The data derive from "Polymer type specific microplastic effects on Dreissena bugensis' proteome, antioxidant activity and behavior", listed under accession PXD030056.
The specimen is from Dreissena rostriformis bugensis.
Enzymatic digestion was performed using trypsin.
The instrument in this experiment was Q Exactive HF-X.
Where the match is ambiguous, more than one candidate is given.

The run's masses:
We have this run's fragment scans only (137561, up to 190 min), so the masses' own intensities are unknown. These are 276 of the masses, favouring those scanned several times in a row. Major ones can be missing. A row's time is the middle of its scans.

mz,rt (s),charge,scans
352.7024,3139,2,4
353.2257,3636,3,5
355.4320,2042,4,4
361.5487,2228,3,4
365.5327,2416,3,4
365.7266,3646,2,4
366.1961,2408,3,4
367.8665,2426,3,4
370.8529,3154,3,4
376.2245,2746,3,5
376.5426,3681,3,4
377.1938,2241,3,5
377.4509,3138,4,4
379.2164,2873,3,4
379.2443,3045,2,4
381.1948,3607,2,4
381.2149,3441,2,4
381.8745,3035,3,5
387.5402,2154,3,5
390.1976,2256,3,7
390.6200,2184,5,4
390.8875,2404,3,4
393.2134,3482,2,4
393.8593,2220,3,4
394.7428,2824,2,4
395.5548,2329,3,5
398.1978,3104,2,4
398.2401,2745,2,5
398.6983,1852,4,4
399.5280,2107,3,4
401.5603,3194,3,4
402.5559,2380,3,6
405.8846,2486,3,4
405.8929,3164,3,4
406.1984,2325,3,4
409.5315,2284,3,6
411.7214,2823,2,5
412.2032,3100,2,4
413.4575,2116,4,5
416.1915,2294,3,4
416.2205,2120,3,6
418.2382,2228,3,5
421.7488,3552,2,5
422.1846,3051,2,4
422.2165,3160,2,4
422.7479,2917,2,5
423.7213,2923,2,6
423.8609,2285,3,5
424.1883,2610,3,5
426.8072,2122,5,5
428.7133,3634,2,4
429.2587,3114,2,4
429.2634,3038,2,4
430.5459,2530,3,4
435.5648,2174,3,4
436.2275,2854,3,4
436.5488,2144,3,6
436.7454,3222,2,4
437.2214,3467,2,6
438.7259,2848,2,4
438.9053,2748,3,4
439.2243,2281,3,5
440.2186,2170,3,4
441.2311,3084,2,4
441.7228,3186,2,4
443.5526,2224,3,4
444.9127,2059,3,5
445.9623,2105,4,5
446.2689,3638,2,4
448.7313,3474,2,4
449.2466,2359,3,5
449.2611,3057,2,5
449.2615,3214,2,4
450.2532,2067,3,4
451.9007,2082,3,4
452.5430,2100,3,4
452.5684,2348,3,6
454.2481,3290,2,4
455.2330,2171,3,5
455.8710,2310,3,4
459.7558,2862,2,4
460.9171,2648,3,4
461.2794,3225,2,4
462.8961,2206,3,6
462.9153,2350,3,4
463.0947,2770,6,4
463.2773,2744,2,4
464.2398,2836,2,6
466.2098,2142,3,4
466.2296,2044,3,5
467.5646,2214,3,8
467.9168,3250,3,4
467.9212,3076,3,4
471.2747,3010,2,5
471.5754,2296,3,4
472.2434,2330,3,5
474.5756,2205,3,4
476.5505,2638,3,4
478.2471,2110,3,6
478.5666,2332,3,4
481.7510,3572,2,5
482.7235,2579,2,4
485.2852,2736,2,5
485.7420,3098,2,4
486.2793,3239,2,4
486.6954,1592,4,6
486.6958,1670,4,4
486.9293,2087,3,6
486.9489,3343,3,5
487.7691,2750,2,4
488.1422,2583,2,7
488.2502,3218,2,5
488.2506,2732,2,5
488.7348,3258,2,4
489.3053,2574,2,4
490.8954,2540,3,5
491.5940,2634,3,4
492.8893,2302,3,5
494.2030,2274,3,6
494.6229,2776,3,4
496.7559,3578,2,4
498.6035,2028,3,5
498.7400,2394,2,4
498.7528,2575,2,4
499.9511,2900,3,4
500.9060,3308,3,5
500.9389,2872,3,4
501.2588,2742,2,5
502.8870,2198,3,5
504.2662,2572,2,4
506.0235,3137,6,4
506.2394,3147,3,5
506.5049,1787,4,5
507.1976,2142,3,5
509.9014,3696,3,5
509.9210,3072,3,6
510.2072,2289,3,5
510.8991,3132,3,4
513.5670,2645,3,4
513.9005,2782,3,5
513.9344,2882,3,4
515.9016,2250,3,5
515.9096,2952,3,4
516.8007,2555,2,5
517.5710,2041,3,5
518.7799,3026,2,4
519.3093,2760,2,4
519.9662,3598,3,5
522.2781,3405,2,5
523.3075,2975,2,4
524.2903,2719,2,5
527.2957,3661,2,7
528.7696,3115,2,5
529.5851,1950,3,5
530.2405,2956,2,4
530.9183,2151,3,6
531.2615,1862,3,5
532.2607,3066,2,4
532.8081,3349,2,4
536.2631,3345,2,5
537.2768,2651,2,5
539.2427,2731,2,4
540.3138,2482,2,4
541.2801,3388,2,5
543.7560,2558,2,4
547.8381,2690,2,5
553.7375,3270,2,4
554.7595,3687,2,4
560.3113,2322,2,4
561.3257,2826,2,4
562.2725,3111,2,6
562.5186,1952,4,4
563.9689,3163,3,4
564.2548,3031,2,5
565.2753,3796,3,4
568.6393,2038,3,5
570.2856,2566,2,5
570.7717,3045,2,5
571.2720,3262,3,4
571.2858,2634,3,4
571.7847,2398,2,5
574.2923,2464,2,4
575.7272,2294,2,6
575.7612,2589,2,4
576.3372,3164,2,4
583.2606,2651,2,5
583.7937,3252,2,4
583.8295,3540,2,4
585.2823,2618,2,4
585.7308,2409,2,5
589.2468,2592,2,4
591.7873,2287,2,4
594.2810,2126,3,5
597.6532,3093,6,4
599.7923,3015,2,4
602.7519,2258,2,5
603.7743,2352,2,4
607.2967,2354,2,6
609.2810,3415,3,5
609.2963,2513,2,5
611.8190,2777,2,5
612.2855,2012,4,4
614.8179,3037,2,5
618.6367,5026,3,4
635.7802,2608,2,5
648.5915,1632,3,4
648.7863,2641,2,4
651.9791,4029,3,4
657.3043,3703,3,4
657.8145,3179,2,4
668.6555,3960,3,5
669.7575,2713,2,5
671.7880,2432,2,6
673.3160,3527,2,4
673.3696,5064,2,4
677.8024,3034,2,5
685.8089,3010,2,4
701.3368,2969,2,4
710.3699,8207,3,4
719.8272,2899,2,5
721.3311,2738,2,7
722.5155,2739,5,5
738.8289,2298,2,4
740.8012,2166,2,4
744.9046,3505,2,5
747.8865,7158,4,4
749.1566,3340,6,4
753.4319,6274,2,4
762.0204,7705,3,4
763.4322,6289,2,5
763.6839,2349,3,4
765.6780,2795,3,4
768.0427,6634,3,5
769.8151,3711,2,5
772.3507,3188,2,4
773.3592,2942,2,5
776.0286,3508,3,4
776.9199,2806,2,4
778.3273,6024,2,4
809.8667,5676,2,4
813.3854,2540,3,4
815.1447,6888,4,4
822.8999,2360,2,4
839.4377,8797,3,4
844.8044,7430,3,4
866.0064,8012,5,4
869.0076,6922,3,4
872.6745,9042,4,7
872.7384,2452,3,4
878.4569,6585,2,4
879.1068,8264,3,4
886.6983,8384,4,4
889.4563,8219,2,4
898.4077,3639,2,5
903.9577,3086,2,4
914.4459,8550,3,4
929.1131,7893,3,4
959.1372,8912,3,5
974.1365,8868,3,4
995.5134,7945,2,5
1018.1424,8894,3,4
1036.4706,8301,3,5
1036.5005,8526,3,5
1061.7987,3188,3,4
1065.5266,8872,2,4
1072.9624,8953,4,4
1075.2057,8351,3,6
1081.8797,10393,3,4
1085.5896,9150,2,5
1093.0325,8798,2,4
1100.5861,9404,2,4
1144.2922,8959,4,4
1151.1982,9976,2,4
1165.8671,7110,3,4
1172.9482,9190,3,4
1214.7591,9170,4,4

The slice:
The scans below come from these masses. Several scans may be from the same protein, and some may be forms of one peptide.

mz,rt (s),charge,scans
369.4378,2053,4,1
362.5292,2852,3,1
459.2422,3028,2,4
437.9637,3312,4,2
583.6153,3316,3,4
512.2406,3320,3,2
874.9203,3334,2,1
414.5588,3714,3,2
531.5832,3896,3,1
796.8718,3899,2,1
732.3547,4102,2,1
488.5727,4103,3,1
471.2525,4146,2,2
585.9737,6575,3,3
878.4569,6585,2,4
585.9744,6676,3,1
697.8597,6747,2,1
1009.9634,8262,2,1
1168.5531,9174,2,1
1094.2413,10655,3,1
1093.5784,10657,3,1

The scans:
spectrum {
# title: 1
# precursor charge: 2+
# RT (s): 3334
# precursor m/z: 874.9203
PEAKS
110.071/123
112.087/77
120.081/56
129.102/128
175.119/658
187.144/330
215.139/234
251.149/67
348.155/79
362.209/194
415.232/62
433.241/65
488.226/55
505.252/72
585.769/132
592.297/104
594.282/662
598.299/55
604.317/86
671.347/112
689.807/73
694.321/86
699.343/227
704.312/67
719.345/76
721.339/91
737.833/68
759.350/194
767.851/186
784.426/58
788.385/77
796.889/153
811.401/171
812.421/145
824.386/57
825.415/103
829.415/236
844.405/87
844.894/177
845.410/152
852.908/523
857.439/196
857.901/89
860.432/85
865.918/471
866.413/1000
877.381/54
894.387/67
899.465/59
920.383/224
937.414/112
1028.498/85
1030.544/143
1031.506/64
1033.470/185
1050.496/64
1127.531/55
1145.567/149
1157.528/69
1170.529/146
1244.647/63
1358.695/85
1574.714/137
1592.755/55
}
Explained peaks:
175.119: y1 +R
592.297: y4 +C[+57.0215]TR
721.339: y5 +E
937.414: y7 +SE
1050.496: y8 +L
594.282: y9++ +H
694.321: y11++ +AE
767.851: y12++ +F
824.386: y13++ +I
215.139: b2 +TI
362.209: b3 +F
433.241: b4 +A
699.343: b6 +EH
812.421: b7 +L
899.465: b8 +S
1028.498: b9 +E
1157.528: b10 +E
1574.714: b13 +C[+57.0215]TR
704.312: y5-NH3
920.383: y7-NH3
1033.470: y8-NH3
1170.529: y9-NH3
585.769: y9-NH3++
759.350: y12-NH3++
415.232: b4-H2O
187.144: a2
671.347: a6
865.918: precursor-H2O++
866.413: precursor-NH3++
251.149: HL internal
348.155: FAE internal
110.071: H immonium
112.087: R-NH3 immonium
120.081: F immonium
Best candidate: TIFAEHLSEEC[+57.0215]TRR (confidence 99%)
Source protein: Ribosomal protein L3 (DPMN_024036, A0A9D4LP06, Dreissena polymorpha)

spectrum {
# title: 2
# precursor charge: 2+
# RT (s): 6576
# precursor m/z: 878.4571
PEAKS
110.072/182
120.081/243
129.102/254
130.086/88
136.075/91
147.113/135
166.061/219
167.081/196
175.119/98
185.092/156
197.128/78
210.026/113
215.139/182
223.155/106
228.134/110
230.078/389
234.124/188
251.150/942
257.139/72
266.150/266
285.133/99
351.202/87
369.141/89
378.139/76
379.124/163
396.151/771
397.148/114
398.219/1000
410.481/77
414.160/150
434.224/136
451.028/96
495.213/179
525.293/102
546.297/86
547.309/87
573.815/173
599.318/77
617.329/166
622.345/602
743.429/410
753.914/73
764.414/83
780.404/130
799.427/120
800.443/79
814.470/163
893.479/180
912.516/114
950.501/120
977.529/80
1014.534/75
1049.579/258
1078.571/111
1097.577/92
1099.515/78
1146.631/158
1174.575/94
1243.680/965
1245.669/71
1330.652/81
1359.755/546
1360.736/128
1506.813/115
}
Explained peaks:
147.113: y1 +K
351.202: y3 +GF
799.427: y7
912.516: y8 +L
1049.579: y9 +H
525.293: y9++
1146.631: y10 +P
573.815: y10++
1243.680: y11 +P
622.345: y11++
230.078: b2 +DN
414.160: b4 +PS
129.102: y1-H2O
130.086: y1-NH3
396.151: b4-H2O
495.213: b5-H2O
110.072: H immonium
120.081: F immonium
136.075: Y immonium
Best candidate: DNPSVPPHLTAYLGFK (confidence 99%)
Source protein: Ribosomal protein L3 (DPMN_024036, A0A9D4LP06, Dreissena polymorpha)
Likely interfering peptide: IHFPLATYAPVISAEK [z=2] - b2 251.150, b3 398.219, y4 434.224, y5 547.309, y7 743.429, y8 814.470, y9 977.529, b9 1014.534, y10 1078.571, y13 1359.755, y14 1506.813

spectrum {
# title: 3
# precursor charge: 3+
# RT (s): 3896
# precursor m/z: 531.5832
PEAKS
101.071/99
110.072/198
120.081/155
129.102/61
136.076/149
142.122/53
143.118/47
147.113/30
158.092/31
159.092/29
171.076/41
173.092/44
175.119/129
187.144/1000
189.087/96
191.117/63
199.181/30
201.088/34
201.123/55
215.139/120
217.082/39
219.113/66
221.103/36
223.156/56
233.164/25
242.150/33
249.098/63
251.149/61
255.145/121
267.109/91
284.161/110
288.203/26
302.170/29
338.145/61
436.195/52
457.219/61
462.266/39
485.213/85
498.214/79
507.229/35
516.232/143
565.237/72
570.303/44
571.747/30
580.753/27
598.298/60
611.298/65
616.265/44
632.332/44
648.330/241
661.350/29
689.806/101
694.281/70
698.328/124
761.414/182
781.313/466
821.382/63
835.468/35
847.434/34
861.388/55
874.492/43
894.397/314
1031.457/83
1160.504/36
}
Against scan 1, this peptide measures about 156.10 Da lighter. Shared peaks include scan 1's b2 and y1. Shifted by that mass, divided by the ion's charge: scan 1's y4 to 436.195 (y3 here), y5 to 565.237 (y4 here), y7 to 781.313 (y6 here), y8 to 894.397 (y7 here), y9++ to 516.232 (y8++ here).
Explained peaks:
175.119: y1 +R
436.195: y3 +C[+57.0215]T
565.237: y4 +E
694.281: y5 +E
781.313: y6 +S
894.397: y7 +L
1031.457: y8 +H
516.232: y8++
1160.504: y9 +E
580.753: y9++
616.265: y10++ +A
689.806: y11++ +F
215.139: b2 +TI
158.092: y1-NH3
507.229: y8-H2O++
571.747: y9-H2O++
187.144: a2
189.087: SE-CO internal
191.117: FA-CO internal
201.123: LS internal
217.082: SE internal
219.113: FA internal
223.156: HL-CO internal
249.098: EH-H2O internal
251.149: HL internal
267.109: EH internal
338.145: AEH internal
485.213: FAEH internal
110.072: H immonium
120.081: F immonium
Best candidate: TIFAEHLSEEC[+57.0215]TR (confidence 99%)
Source protein: Ribosomal protein L3 (DPMN_024036, A0A9D4LP06, Dreissena polymorpha)
Likely interfering peptide: EAYSLC[+57.0215]YR [z=2] - b2 201.088, y3 498.214, y4 611.298, y5 698.328, y6 861.388

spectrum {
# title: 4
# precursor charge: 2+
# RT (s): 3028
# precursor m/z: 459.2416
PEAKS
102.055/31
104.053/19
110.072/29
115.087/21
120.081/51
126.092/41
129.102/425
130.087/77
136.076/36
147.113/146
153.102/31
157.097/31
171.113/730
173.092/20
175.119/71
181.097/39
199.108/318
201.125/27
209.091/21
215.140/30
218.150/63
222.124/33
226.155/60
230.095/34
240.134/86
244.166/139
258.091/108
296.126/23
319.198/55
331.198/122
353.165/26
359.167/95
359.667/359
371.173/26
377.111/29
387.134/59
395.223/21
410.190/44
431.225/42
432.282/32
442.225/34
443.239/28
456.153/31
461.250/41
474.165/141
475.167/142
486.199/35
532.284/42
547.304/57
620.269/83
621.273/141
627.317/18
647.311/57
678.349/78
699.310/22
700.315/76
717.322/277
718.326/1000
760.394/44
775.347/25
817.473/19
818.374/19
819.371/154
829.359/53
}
Explained peaks:
147.113: y1 +K
218.150: y2 +A
319.198: y3 +T
432.282: y4 +L
547.304: y5 +D
678.349: y6 +M
240.134: b2 +[-17.0265]-QK
371.173: b3 +M
486.199: b4 +D
129.102: y1-H2O
130.087: y1-NH3
201.125: y2-NH3
222.124: b2-H2O
353.165: b3-H2O
104.053: M immonium
Best candidate: [-17.0265]-QKMDLTAK (confidence 90%)
Source protein: Malate dehydrogenase (DPMN_087807, A0A9D4KTC6, Dreissena polymorpha)

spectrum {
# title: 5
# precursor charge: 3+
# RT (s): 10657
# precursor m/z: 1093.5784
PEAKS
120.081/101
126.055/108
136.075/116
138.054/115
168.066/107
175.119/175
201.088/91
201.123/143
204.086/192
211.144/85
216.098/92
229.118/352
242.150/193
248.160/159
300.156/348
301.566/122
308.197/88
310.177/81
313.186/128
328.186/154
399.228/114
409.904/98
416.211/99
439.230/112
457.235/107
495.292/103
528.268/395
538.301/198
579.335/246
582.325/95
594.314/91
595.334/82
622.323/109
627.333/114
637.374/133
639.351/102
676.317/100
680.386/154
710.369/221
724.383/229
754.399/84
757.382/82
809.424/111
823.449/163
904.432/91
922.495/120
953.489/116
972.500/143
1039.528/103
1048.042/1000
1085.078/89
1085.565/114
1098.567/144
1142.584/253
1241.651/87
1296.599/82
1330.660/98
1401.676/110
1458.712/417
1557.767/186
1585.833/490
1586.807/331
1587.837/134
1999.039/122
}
Explained peaks:
175.119: y1 +R
579.335: y5
680.386: y6 +T
809.424: y7 +E
922.495: y8 +I
1085.565: y9 +Y
1142.584: y10 +G
1241.651: y11 +V
1401.676: y12 +C[+57.0215]
1458.712: y13 +G
1557.767: y14 +V
1048.042: y19++
1098.567: y20++ +T
229.118: b2 +EV
328.186: b3 +V
457.235: b4 +E
528.268: b5 +A
627.333: b6 +V
1039.528: y19-NH3++
310.177: b3-H2O
710.369: b7-H2O
823.449: b8-H2O
201.123: a2
201.088: EA internal
211.144: PI internal
300.156: VEA internal
308.197: PPI internal
538.301: PPIMV internal
637.374: PPIMVV internal
136.075: Y immonium
Best candidate: EVVEAVTIIETPPIMVVGC[+57.0215]VGYIETPHGLR (confidence 99%)
Source protein: Ribosomal protein L3 (DPMN_024036, A0A9D4LP06, Dreissena polymorpha)

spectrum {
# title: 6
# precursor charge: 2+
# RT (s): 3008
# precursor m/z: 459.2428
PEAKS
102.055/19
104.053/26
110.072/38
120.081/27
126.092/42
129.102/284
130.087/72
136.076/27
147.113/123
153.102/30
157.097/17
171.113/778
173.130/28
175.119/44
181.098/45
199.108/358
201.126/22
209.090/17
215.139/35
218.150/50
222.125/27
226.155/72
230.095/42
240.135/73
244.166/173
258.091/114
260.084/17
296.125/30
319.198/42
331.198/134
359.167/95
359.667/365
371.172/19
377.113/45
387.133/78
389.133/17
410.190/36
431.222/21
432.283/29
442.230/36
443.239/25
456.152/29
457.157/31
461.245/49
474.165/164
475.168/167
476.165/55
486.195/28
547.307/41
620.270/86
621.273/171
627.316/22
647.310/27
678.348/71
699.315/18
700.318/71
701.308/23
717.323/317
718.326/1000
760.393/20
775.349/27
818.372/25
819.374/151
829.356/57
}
Same precursor as scan 4 and at about the same time. Recurring here: that scan's b3, b4, y1, y2, y3, y4, y5 and y6.
Explained peaks:
147.113: y1 +K
218.150: y2 +A
319.198: y3 +T
432.283: y4 +L
547.307: y5 +D
678.348: y6 +M
240.135: b2 +[-17.0265]-QK
371.172: b3 +M
486.195: b4 +D
129.102: y1-H2O
130.087: y1-NH3
201.126: y2-NH3
222.125: b2-H2O
104.053: M immonium
Best candidate: [-17.0265]-QKMDLTAK (confidence 90%)
Source protein: Malate dehydrogenase (DPMN_087807, A0A9D4KTC6, Dreissena polymorpha)

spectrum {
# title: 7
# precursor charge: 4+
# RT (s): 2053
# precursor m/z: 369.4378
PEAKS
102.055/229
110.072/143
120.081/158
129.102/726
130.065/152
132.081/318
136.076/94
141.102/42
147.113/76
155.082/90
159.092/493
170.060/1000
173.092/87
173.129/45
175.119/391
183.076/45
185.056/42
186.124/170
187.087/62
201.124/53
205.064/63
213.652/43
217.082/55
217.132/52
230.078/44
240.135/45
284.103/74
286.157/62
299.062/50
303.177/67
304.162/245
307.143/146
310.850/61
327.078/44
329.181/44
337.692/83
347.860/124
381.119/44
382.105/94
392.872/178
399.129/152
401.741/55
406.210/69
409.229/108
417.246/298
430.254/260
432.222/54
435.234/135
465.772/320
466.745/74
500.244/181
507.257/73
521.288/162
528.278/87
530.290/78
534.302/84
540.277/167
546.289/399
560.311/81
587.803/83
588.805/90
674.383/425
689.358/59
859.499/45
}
Explained peaks:
175.119: y1 +R
304.162: y2 +E
417.246: y3 +I
546.289: y4 +E
674.383: y5 +K
337.692: y5++
401.741: y6++ +K
859.499: y7 +G
430.254: y7++
465.772: y8++ +A
310.850: y8+++
530.290: y9++ +E
587.803: y10++ +D
528.278: y4-H2O
329.181: y5-NH3++
521.288: y9-H2O++
284.103: b2-NH3
399.129: b3-NH3
102.055: E immonium
159.092: W immonium
Best candidate: WNDEAGKKEIER (confidence 99%)
Source protein: Ribosomal protein L3 (DPMN_024036, A0A9D4LP06, Dreissena polymorpha)

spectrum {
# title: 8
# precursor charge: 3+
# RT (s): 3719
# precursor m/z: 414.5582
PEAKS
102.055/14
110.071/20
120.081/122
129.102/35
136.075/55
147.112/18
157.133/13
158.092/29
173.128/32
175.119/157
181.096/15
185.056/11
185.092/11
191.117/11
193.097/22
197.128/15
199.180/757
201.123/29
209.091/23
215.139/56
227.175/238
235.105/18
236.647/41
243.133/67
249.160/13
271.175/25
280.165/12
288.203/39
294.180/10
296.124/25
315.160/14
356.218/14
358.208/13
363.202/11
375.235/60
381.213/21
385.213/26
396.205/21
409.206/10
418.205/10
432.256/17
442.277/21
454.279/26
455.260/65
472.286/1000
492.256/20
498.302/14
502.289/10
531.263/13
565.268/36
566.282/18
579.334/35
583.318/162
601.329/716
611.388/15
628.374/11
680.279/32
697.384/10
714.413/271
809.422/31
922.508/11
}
Compared with scan 5, the neutral mass is about 2037.06 Da lighter. Recurring here: scan 5's y1, y5, y7 and y8.
Explained peaks:
175.119: y1 +R
288.203: y2 +L
579.334: y5 +PHG
809.422: y7 +ET
922.508: y8 +I
158.092: y1-NH3
271.175: y2-NH3
129.102: a2
102.055: E immonium
110.071: H immonium
136.075: Y immonium
Best candidate: VGYIETPHGLR (confidence 65%); else GGSPSSLPSPSLR (confidence 15%)
Source protein: Ribosomal protein L3 (DPMN_024036, A0A9D4LP06, Dreissena polymorpha), if the peptide is right

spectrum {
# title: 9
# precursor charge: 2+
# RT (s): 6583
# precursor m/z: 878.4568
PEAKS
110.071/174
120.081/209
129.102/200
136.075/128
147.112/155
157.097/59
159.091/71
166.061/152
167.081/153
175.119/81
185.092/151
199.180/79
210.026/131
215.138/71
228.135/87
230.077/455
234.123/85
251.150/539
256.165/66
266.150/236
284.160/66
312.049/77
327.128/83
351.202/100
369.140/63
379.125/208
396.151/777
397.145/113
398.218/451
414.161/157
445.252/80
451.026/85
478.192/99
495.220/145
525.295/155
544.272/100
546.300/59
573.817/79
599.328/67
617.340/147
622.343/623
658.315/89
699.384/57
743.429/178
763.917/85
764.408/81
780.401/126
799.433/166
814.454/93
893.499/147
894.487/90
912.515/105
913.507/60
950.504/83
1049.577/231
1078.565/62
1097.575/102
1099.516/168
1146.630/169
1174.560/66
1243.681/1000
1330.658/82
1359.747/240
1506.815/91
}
Same precursor as scan 2 and at about the same time. Recurring here: that scan's y7, y8, y9, y9++, y10, y10++, y11 and y11++.
Explained peaks:
147.112: y1 +K
351.202: y3 +GF
799.433: y7
912.515: y8 +L
1049.577: y9 +H
525.295: y9++
1146.630: y10 +P
573.817: y10++
1243.681: y11 +P
622.343: y11++
763.917: y14++ +PSV
230.077: b2 +DN
327.128: b3 +P
414.161: b4 +S
129.102: y1-H2O
396.151: b4-H2O
495.220: b5-H2O
157.097: PS-CO internal
167.081: PS-H2O internal
185.092: PS internal
215.138: LT internal
251.150: HL internal
266.150: PSV-H2O internal
284.160: PSV internal
445.252: PPHL internal
546.300: PPHLT internal
617.340: PPHLTA internal
110.071: H immonium
120.081: F immonium
136.075: Y immonium
Best candidate: DNPSVPPHLTAYLGFK (confidence 99%)
Source protein: Ribosomal protein L3 (DPMN_024036, A0A9D4LP06, Dreissena polymorpha)

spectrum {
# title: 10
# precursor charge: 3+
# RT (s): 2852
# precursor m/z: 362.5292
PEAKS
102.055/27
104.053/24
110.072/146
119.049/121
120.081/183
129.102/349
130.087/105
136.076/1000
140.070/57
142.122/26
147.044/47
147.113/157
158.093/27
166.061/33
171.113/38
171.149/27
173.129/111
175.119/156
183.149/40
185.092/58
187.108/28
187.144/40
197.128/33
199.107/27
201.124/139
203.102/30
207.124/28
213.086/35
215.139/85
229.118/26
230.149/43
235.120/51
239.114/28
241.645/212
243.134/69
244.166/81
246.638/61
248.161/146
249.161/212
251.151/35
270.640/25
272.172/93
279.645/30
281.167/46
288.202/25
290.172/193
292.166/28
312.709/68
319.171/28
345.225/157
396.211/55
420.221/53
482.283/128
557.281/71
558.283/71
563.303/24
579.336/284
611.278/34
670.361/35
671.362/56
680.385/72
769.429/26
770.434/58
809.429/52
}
Against scan 5, the neutral mass is about 2193.15 Da lighter. The peaks in common include that scan's y1, y5, y6 and y7.
Explained peaks:
175.119: y1 +R
288.202: y2 +L
345.225: y3 +G
482.283: y4 +H
241.645: y4++
579.336: y5 +P
290.172: y5++
680.385: y6 +T
809.429: y7 +E
158.093: y1-NH3
396.211: y7-H2O++
249.161: a2
171.113: GL internal
199.107: TP internal
207.124: PH-CO internal
215.139: IE-CO internal
235.120: PH internal
243.134: IE internal
102.055: E immonium
110.072: H immonium
136.076: Y immonium
Best candidate: YIETPHGLR (confidence 99%)
Source protein: Ribosomal protein L3 (DPMN_024036, A0A9D4LP06, Dreissena polymorpha)

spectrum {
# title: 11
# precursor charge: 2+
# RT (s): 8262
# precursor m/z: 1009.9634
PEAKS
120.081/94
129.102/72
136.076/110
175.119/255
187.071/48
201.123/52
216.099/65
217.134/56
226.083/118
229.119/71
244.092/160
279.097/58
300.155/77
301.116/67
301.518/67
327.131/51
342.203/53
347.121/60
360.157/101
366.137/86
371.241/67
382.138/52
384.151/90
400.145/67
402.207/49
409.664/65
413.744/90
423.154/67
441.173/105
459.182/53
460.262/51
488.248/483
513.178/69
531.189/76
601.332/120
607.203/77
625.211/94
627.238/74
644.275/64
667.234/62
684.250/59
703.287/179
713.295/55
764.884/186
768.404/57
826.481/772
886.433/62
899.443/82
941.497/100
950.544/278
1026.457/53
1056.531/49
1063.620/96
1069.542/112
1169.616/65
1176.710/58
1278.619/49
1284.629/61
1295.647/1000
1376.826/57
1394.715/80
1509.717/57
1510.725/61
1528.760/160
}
Explained peaks:
175.119: y1 +R
371.241: y3 +PV
768.404: y6 +YSF
899.443: y7 +M
1069.542: y9 +GL
1295.647: y11 +PE
1394.715: y12 +V
347.121: b4
625.211: b6 +YD
1278.619: y11-NH3
607.203: b6-H2O
300.155: EGL internal
423.154: DGSY internal
120.081: F immonium
136.076: Y immonium
Best candidate: SDGSYDVPEGLMYSFPVR (confidence 99%)
Source protein: Malate dehydrogenase (DPMN_087807, A0A9D4KTC6, Dreissena polymorpha)

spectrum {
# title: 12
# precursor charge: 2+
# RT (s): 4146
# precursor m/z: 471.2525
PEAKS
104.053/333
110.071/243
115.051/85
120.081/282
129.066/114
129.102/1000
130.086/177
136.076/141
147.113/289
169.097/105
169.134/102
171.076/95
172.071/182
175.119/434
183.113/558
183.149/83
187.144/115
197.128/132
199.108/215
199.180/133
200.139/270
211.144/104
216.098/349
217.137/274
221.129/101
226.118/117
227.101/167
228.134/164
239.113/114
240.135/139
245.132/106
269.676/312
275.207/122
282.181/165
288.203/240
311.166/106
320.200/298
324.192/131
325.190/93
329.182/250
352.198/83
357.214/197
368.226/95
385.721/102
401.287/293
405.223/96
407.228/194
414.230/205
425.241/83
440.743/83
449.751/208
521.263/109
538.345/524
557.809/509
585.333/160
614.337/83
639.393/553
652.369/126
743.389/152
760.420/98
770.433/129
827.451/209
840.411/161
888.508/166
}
Explained peaks:
175.119: y1 +R
288.203: y2 +L
401.287: y3 +I
538.345: y4 +H
269.676: y4++
639.393: y5 +T
320.200: y5++
770.433: y6 +M
385.721: y6++
827.451: y7 +G
414.230: y7++
115.051: b1 +[+43.0058]-A
172.071: b2 +G
405.223: y7-H2O++
352.198: THI internal
104.053: M immonium
110.071: H immonium
Best candidate: [+43.0058]-AGMTHILR (confidence 90%)
Source protein: Ribosomal protein L3 (DPMN_024036, A0A9D4LP06, Dreissena polymorpha)

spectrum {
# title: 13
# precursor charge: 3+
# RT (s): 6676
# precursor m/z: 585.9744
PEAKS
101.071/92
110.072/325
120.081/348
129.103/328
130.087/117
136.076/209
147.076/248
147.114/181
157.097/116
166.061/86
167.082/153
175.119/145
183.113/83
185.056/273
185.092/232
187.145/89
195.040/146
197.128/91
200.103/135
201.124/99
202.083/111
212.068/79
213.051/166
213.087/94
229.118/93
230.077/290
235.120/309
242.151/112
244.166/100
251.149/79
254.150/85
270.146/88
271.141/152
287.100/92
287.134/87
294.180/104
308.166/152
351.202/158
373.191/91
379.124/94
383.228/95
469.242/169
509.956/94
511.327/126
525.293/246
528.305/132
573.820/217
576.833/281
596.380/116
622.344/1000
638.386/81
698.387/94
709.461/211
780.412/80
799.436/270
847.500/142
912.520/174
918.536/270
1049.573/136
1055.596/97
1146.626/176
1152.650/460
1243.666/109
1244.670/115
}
The same neutral mass as scan 2, at another charge, but 2 min later. The peaks in common include scan 2's y3, y7, y8, y9, y9++, y10, y10++ and y11++.
Explained peaks:
147.114: y1 +K
294.180: y2 +F
351.202: y3 +G
698.387: y6 +AYL
799.436: y7 +T
912.520: y8 +L
1049.573: y9 +H
525.293: y9++
1146.626: y10 +P
573.820: y10++
622.344: y11++ +P
230.077: b2 +DN
129.103: y1-H2O
130.087: y1-NH3
212.068: b2-H2O
213.051: b2-NH3
202.083: a2
157.097: PS-CO internal
167.082: PS-H2O internal
185.092: PS internal
197.128: VP internal
235.120: PH internal
251.149: HL internal
110.072: H immonium
120.081: F immonium
136.076: Y immonium
Best candidate: DNPSVPPHLTAYLGFK (confidence 99%)
Source protein: Ribosomal protein L3 (DPMN_024036, A0A9D4LP06, Dreissena polymorpha)

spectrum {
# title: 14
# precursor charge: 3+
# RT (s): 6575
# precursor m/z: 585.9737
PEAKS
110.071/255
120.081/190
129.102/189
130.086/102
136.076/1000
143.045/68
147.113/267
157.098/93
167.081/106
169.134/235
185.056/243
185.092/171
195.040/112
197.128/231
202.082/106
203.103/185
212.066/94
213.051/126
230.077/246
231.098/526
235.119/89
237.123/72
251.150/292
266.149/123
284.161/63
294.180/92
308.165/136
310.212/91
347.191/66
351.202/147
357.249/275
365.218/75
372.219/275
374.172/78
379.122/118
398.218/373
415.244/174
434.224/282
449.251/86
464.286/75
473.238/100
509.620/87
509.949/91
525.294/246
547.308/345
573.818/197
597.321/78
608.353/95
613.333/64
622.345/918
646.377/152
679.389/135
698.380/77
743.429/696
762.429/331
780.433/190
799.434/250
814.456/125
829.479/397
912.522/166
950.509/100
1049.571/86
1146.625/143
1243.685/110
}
The same neutral mass as scan 9, in a different charge state and at about the same time. Recurring here: that scan's y7, y8, y9, y9++, y10, y10++, y11 and y11++.
Explained peaks:
147.113: y1 +K
294.180: y2 +F
351.202: y3 +G
464.286: y4 +L
698.380: y6 +AY
799.434: y7 +T
912.522: y8 +L
1049.571: y9 +H
525.294: y9++
1146.625: y10 +P
573.818: y10++
1243.685: y11 +P
622.345: y11++
509.620: y14+++ +PSV
230.077: b2 +DN
129.102: y1-H2O
130.086: y1-NH3
613.333: y11-H2O++
212.066: b2-H2O
213.051: b2-NH3
202.082: a2
266.149: PSV-H2O internal
284.161: PSV internal
449.251: PHLT internal
110.071: H immonium
120.081: F immonium
136.076: Y immonium
509.949: y14+++ M+1
Best candidate: DNPSVPPHLTAYLGFK (confidence 99%)
Source protein: Ribosomal protein L3 (DPMN_024036, A0A9D4LP06, Dreissena polymorpha)
Likely interfering peptide: IHFPLATYAPVISAEK [z=3] - b2 251.150, y3 347.191, b3 398.218, y4 434.224, y5 547.308, b5 608.353, y6 646.377, b6 679.389, y7 743.429

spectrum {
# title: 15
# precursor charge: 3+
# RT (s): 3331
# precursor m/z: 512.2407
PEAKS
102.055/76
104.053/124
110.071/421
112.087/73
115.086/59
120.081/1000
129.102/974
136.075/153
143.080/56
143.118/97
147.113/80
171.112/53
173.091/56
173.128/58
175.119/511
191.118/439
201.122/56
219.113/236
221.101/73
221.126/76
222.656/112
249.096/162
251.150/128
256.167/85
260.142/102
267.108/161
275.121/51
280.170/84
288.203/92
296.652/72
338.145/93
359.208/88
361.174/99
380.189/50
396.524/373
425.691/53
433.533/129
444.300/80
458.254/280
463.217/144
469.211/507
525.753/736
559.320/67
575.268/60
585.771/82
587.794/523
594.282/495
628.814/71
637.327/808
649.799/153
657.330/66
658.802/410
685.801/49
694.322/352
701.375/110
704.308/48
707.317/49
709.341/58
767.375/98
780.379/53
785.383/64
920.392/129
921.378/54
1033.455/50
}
Against scan 1, this peptide measures about 214.13 Da lighter. Shared peaks include that scan's y1, y9++ and y11++. Moved by the same mass: that scan's b4 to 219.113 (b2 here).
Explained peaks:
175.119: y1 +R
296.652: y4++ +C[+57.0215]TR
361.174: y5++ +E
425.691: y6++ +E
469.211: y7++ +S
525.753: y8++ +L
594.282: y9++ +H
396.524: y9+++
658.802: y10++ +E
694.322: y11++ +A
463.217: y11+++
219.113: b2 +FA
575.268: y4-NH3
704.308: y5-NH3
920.392: y7-NH3
585.771: y9-NH3++
649.799: y10-H2O++
191.118: a2
173.128: LS-CO internal
201.122: LS internal
249.096: EH-H2O internal
251.150: HL internal
267.108: EH internal
338.145: AEH internal
380.189: EHL internal
102.055: E immonium
110.071: H immonium
112.087: R-NH3 immonium
120.081: F immonium
Best candidate: FAEHLSEEC[+57.0215]TRR (confidence 99%)
Source protein: Ribosomal protein L3 (DPMN_024036, A0A9D4LP06, Dreissena polymorpha)

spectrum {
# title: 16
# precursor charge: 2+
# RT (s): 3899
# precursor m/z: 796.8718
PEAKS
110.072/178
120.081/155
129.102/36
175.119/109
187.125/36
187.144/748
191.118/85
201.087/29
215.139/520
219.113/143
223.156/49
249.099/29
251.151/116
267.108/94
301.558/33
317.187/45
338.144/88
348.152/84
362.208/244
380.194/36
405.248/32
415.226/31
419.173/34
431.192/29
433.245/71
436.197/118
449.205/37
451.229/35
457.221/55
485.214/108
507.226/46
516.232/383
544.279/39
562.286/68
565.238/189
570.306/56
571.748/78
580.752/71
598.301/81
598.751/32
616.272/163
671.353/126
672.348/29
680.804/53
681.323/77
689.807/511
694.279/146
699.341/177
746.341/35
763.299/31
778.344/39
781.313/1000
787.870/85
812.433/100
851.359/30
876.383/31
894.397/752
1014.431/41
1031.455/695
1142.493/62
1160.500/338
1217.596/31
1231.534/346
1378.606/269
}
Same neutral mass as scan 3, at another charge and at about the same time. The peaks in common include that scan's y6, y7, y8, y8++, y9, y9++, y10++ and y11++.
Explained peaks:
175.119: y1 +R
436.197: y3 +C[+57.0215]T
565.238: y4 +E
694.279: y5 +E
781.313: y6 +S
894.397: y7 +L
1031.455: y8 +H
516.232: y8++
1160.500: y9 +E
580.752: y9++
1231.534: y10 +A
616.272: y10++
1378.606: y11 +F
689.807: y11++
746.341: y12++ +I
215.139: b2 +TI
362.208: b3 +F
433.245: b4 +A
562.286: b5 +E
699.341: b6 +H
812.433: b7 +L
419.173: y3-NH3
763.299: y6-H2O
876.383: y7-H2O
1014.431: y8-NH3
507.226: y8-H2O++
1142.493: y9-H2O
571.748: y9-H2O++
680.804: y11-H2O++
544.279: b5-H2O
187.144: a2
405.248: a4
671.353: a6
787.870: precursor-H2O++
191.118: FA-CO internal
201.087: AE internal
219.113: FA internal
223.156: HL-CO internal
249.099: EH-H2O internal
251.151: HL internal
267.108: EH internal
338.144: AEH internal
348.152: FAE internal
380.194: EHL internal
451.229: AEHL internal
485.214: FAEH internal
110.072: H immonium
120.081: F immonium
Best candidate: TIFAEHLSEEC[+57.0215]TR (confidence 99%)
Source protein: Ribosomal protein L3 (DPMN_024036, A0A9D4LP06, Dreissena polymorpha)

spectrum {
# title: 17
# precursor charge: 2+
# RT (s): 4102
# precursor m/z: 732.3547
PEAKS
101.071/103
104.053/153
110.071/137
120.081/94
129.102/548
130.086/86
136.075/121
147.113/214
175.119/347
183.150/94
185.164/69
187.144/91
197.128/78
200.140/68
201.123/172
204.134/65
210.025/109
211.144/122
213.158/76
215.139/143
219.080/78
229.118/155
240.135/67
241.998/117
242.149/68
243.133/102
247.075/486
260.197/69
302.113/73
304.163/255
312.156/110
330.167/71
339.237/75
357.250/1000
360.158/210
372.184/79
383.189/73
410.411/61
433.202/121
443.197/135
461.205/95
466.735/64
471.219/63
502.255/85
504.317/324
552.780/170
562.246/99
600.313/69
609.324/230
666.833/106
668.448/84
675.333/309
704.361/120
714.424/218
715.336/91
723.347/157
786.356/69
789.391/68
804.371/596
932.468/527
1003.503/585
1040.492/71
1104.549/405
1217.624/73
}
Explained peaks:
175.119: y1 +R
304.163: y2 +E
433.202: y3 +E
562.246: y4 +E
675.333: y5 +L
804.371: y6 +E
932.468: y7 +K
466.735: y7++
1003.503: y8 +A
502.255: y8++
1104.549: y9 +T
552.780: y9++
1217.624: y10 +L
609.324: y10++
666.833: y11++ +D
247.075: b2 +MD
360.158: b3 +L
461.205: b4 +T
786.356: y6-H2O
600.313: y10-H2O++
443.197: b4-H2O
219.080: a2
723.347: precursor-H2O++
187.144: LT-CO internal
197.128: LT-H2O internal
200.140: AK internal
201.123: DL-CO internal
215.139: LT internal
229.118: DL internal
243.133: EL internal
312.156: DLT-H2O internal
330.167: DLT internal
104.053: M immonium
Best candidate: MDLTAKELEEER (confidence 99%)
Source protein: Malate dehydrogenase (DPMN_087807, A0A9D4KTC6, Dreissena polymorpha)

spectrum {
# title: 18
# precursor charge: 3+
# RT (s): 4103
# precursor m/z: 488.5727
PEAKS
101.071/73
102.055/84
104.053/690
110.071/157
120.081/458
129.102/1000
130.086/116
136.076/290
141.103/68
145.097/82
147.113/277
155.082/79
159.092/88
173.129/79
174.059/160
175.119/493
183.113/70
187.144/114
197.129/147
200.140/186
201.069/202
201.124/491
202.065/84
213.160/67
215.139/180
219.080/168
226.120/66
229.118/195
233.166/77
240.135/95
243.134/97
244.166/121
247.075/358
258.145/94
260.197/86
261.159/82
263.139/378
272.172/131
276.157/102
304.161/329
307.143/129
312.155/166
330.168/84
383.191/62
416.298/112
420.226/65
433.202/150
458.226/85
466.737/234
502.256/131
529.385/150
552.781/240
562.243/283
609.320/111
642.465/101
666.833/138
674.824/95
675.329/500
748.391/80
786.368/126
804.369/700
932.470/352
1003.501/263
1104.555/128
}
Same neutral mass as scan 17, in a different charge state and at about the same time. The peaks in common include that scan's y7, y7++, y8, y8++, y9, y9++, y10++ and y11++.
Explained peaks:
175.119: y1 +R
304.161: y2 +E
433.202: y3 +E
562.243: y4 +E
675.329: y5 +L
804.369: y6 +E
932.470: y7 +K
466.737: y7++
1003.501: y8 +A
502.256: y8++
1104.555: y9 +T
552.781: y9++
609.320: y10++ +L
666.833: y11++ +D
247.075: b2 +MD
786.368: y6-H2O
458.226: y7-NH3++
219.080: a2
187.144: LT-CO internal
197.129: LT-H2O internal
200.140: AK internal
201.124: DL-CO internal
215.139: LT internal
229.118: DL internal
240.135: KE-H2O internal
243.134: EL internal
258.145: KE internal
312.155: DLT-H2O internal
330.168: DLT internal
102.055: E immonium
104.053: M immonium
Best candidate: MDLTAKELEEER (confidence 99%)
Source protein: Malate dehydrogenase (DPMN_087807, A0A9D4KTC6, Dreissena polymorpha)

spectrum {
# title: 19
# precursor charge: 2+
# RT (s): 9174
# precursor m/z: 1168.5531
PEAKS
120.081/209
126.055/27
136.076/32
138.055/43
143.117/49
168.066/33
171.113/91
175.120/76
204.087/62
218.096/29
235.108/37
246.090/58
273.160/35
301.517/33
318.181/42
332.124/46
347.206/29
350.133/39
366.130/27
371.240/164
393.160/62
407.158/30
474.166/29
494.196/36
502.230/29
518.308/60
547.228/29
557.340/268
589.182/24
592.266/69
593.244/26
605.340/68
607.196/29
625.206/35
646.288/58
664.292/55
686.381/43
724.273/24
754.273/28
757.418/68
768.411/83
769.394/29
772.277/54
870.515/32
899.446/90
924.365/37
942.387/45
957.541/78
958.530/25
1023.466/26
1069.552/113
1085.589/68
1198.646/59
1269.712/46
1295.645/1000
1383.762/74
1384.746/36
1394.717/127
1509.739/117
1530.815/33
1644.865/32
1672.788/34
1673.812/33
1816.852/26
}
Against scan 11, the neutral mass is about 317.18 Da heavier. The peaks in common include that scan's y1, y3, y6, y7, y9, y11 and y12. Moved by the same mass: scan 11's b4 to 664.292 (b7 here), b6 to 942.387 (b9 here).
Explained peaks:
175.120: y1 +R
371.240: y3 +PV
518.308: y4 +F
605.340: y5 +S
768.411: y6 +Y
899.446: y7 +M
1069.552: y9 +GL
1295.645: y11 +PE
1394.717: y12 +V
1509.739: y13 +D
1672.788: y14 +Y
1816.852: y16 +GS
171.113: b2 +AV
318.181: b3 +F
664.292: b7
942.387: b9 +YD
502.230: b5-H2O
646.288: b7-H2O
924.365: b9-H2O
143.117: a2
235.108: FS internal
332.124: FSD-H2O internal
350.133: FSD internal
366.130: SYD internal
407.158: FSDG internal
120.081: F immonium
136.076: Y immonium
Best candidate: AVFSDGSYDVPEGLMYSFPVR (confidence 99%)
Source protein: Malate dehydrogenase (DPMN_087807, A0A9D4KTC6, Dreissena polymorpha)

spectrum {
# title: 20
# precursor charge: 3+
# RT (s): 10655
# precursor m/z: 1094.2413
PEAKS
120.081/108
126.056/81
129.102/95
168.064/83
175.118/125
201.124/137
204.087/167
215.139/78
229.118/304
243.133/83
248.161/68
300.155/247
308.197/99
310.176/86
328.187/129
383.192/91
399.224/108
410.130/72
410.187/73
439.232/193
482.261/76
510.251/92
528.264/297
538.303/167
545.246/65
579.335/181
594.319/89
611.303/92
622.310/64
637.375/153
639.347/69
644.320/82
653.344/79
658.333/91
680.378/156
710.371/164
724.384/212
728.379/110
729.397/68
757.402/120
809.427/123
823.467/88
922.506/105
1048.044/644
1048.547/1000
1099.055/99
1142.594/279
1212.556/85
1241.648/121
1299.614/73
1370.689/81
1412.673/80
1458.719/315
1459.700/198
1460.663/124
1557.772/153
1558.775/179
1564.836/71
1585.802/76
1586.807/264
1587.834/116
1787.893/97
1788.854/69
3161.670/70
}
Explained peaks:
175.118: y1 +R
579.335: y5
680.378: y6 +T
809.427: y7 +E
922.506: y8 +I
1142.594: y10 +GY
1241.648: y11 +V
1458.719: y13 +GC[+57.0215]
1557.772: y14 +V
1787.893: y16 +MV
1048.044: y19++ +PPI
229.118: b2 +EV
328.187: b3 +V
528.264: b5 +EA
728.379: b7 +VT
310.176: b3-H2O
510.251: b5-H2O
710.371: b7-H2O
823.467: b8-H2O
201.124: a2
300.155: VEA internal
308.197: PPI internal
399.224: VVEA internal
538.303: PPIMV internal
637.375: PPIMVV internal
1048.547: y19++ M+1
1558.775: y14 M+1
Best candidate: EVVEAVTIIETPPIMVVGC[+57.0215]VGYIETPHGLR as its M+2 isotope (confidence 98%)
Source protein: Ribosomal protein L3 (DPMN_024036, A0A9D4LP06, Dreissena polymorpha)

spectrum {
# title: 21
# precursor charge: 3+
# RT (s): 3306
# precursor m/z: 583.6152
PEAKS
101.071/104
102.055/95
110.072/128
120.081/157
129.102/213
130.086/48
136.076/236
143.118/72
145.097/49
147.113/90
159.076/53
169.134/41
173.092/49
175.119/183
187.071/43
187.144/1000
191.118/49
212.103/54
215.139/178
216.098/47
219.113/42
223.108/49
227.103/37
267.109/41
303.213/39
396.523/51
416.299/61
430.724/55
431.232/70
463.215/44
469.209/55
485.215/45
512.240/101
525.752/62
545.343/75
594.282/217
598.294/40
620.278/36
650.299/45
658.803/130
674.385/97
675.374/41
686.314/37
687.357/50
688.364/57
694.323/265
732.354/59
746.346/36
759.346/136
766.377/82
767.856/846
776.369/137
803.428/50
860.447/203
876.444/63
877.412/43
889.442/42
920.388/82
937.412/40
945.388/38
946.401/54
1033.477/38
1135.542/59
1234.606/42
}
The same neutral mass as scan 1, in a different charge state and at about the same time. The peaks in common include scan 1's b2, y1, y7, y9++, y11++ and y12++.
Explained peaks:
175.119: y1 +R
937.412: y7
469.209: y7++
525.752: y8++ +L
594.282: y9++ +H
658.803: y10++ +E
694.323: y11++ +A
463.215: y11+++
767.856: y12++ +F
512.240: y12+++
215.139: b2 +TI
920.388: y7-NH3
1033.477: y8-NH3
759.346: y12-NH3++
187.144: a2
191.118: FA-CO internal
219.113: FA internal
267.109: EH internal
485.215: FAEH internal
102.055: E immonium
110.072: H immonium
120.081: F immonium
Best candidate: TIFAEHLSEEC[+57.0215]TRR (confidence 99%)
Source protein: Ribosomal protein L3 (DPMN_024036, A0A9D4LP06, Dreissena polymorpha)

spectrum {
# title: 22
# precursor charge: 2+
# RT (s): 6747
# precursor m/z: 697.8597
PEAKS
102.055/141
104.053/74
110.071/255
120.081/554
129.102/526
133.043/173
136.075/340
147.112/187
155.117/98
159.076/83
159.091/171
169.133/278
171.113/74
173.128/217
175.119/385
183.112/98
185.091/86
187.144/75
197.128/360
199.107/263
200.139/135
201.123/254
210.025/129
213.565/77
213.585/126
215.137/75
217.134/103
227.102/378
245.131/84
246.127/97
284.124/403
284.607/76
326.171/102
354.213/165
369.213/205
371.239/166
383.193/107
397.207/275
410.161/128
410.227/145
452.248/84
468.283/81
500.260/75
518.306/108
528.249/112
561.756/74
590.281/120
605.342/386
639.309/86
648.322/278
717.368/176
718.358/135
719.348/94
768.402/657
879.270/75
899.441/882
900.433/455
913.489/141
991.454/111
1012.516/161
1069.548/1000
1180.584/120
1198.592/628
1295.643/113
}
Relative to scan 11, this peptide measures about 624.21 Da lighter. The peaks in common include that scan's y1, y3, y6, y7, y9 and y11.
Explained peaks:
175.119: y1 +R
371.239: y3 +PV
518.306: y4 +F
605.342: y5 +S
768.402: y6 +Y
899.441: y7 +M
1012.516: y8 +L
1069.548: y9 +G
1198.592: y10 +E
1295.643: y11 +P
648.322: y11++
197.128: b2 +VP
326.171: b3 +E
383.193: b4 +G
354.213: y3-NH3
1180.584: y10-H2O
169.133: a2
171.113: GL internal
199.107: PE-CO internal
227.102: PE internal
245.131: LM internal
284.124: PEG internal
397.207: PEGL internal
528.249: PEGLM internal
102.055: E immonium
104.053: M immonium
120.081: F immonium
136.075: Y immonium
Best candidate: VPEGLMYSFPVR (confidence 99%)
Source protein: Malate dehydrogenase (DPMN_087807, A0A9D4KTC6, Dreissena polymorpha)

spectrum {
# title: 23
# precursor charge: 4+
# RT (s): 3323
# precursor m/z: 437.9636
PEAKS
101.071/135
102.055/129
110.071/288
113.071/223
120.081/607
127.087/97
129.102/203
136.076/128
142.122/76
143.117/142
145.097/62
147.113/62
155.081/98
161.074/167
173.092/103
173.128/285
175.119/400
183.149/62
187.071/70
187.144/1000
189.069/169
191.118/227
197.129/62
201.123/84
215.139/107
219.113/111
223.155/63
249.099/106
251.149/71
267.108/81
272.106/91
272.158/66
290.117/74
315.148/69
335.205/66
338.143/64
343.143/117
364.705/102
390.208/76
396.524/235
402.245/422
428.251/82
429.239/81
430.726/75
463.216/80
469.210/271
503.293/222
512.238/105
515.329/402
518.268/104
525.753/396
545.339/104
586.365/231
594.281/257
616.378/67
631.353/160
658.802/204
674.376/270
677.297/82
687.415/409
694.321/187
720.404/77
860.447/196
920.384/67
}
Same neutral mass as scan 1, in a different charge state and at about the same time. Recurring here: scan 1's b2, y1, y9++ and y11++.
Explained peaks:
175.119: y1 +R
469.210: y7++
525.753: y8++ +L
594.281: y9++ +H
396.524: y9+++
658.802: y10++ +E
694.321: y11++ +A
463.216: y11+++
512.238: y12+++ +F
215.139: b2 +TI
920.384: y7-NH3
197.129: b2-H2O
187.144: a2
338.143: AEH internal
102.055: E immonium
110.071: H immonium
120.081: F immonium
Best candidate: TIFAEHLSEEC[+57.0215]TRR (confidence 99%)
Source protein: Ribosomal protein L3 (DPMN_024036, A0A9D4LP06, Dreissena polymorpha)

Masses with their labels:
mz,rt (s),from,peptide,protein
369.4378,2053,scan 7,WNDEAGKKEIER,Ribosomal protein L3 (A0A9D4LP06)
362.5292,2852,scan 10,YIETPHGLR,Ribosomal protein L3 (A0A9D4LP06)
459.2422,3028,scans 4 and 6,[-17.0265]-QKMDLTAK,Malate dehydrogenase (A0A9D4KTC6)
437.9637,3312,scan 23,TIFAEHLSEEC[+57.0215]TRR,Ribosomal protein L3 (A0A9D4LP06)
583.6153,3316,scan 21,TIFAEHLSEEC[+57.0215]TRR,Ribosomal protein L3 (A0A9D4LP06)
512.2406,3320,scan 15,FAEHLSEEC[+57.0215]TRR,Ribosomal protein L3 (A0A9D4LP06)
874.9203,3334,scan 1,TIFAEHLSEEC[+57.0215]TRR,Ribosomal protein L3 (A0A9D4LP06)
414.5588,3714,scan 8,VGYIETPHGLR (uncertain),"Ribosomal protein L3 (A0A9D4LP06), if the peptide is right"
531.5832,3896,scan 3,TIFAEHLSEEC[+57.0215]TR,Ribosomal protein L3 (A0A9D4LP06)
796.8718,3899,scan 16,TIFAEHLSEEC[+57.0215]TR,Ribosomal protein L3 (A0A9D4LP06)
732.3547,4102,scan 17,MDLTAKELEEER,Malate dehydrogenase (A0A9D4KTC6)
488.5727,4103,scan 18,MDLTAKELEEER,Malate dehydrogenase (A0A9D4KTC6)
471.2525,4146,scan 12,[+43.0058]-AGMTHILR,Ribosomal protein L3 (A0A9D4LP06)
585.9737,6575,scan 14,DNPSVPPHLTAYLGFK,Ribosomal protein L3 (A0A9D4LP06)
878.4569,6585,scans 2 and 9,DNPSVPPHLTAYLGFK,Ribosomal protein L3 (A0A9D4LP06)
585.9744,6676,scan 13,DNPSVPPHLTAYLGFK,Ribosomal protein L3 (A0A9D4LP06)
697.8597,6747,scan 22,VPEGLMYSFPVR,Malate dehydrogenase (A0A9D4KTC6)
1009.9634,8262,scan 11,SDGSYDVPEGLMYSFPVR,Malate dehydrogenase (A0A9D4KTC6)
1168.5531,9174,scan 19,AVFSDGSYDVPEGLMYSFPVR,Malate dehydrogenase (A0A9D4KTC6)
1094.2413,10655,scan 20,EVVEAVTIIETPPIMVVGC[+57.0215]VGYIETPHGLR as its M+2 isotope,Ribosomal protein L3 (A0A9D4LP06)
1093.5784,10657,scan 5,EVVEAVTIIETPPIMVVGC[+57.0215]VGYIETPHGLR,Ribosomal protein L3 (A0A9D4LP06)

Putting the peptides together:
- Scans 1, 2, 3, 5, 7, 9, 10, 12, 13, 14, 15, 16, 20, 21 and 23: 8 peptides of Ribosomal protein L3 (DPMN_024036, A0A9D4LP06, Dreissena polymorpha). These scans cover residues 35-58, 71-100, 104-117 and 137-148 of its 403 residues. Scan 8 may belong here too.
- Scans 4, 6, 11, 17, 18, 19 and 22: 5 peptides of Malate dehydrogenase (DPMN_087807, A0A9D4KTC6, Dreissena polymorpha). These scans cover residues 270-290 and 311-324 of its 333 residues.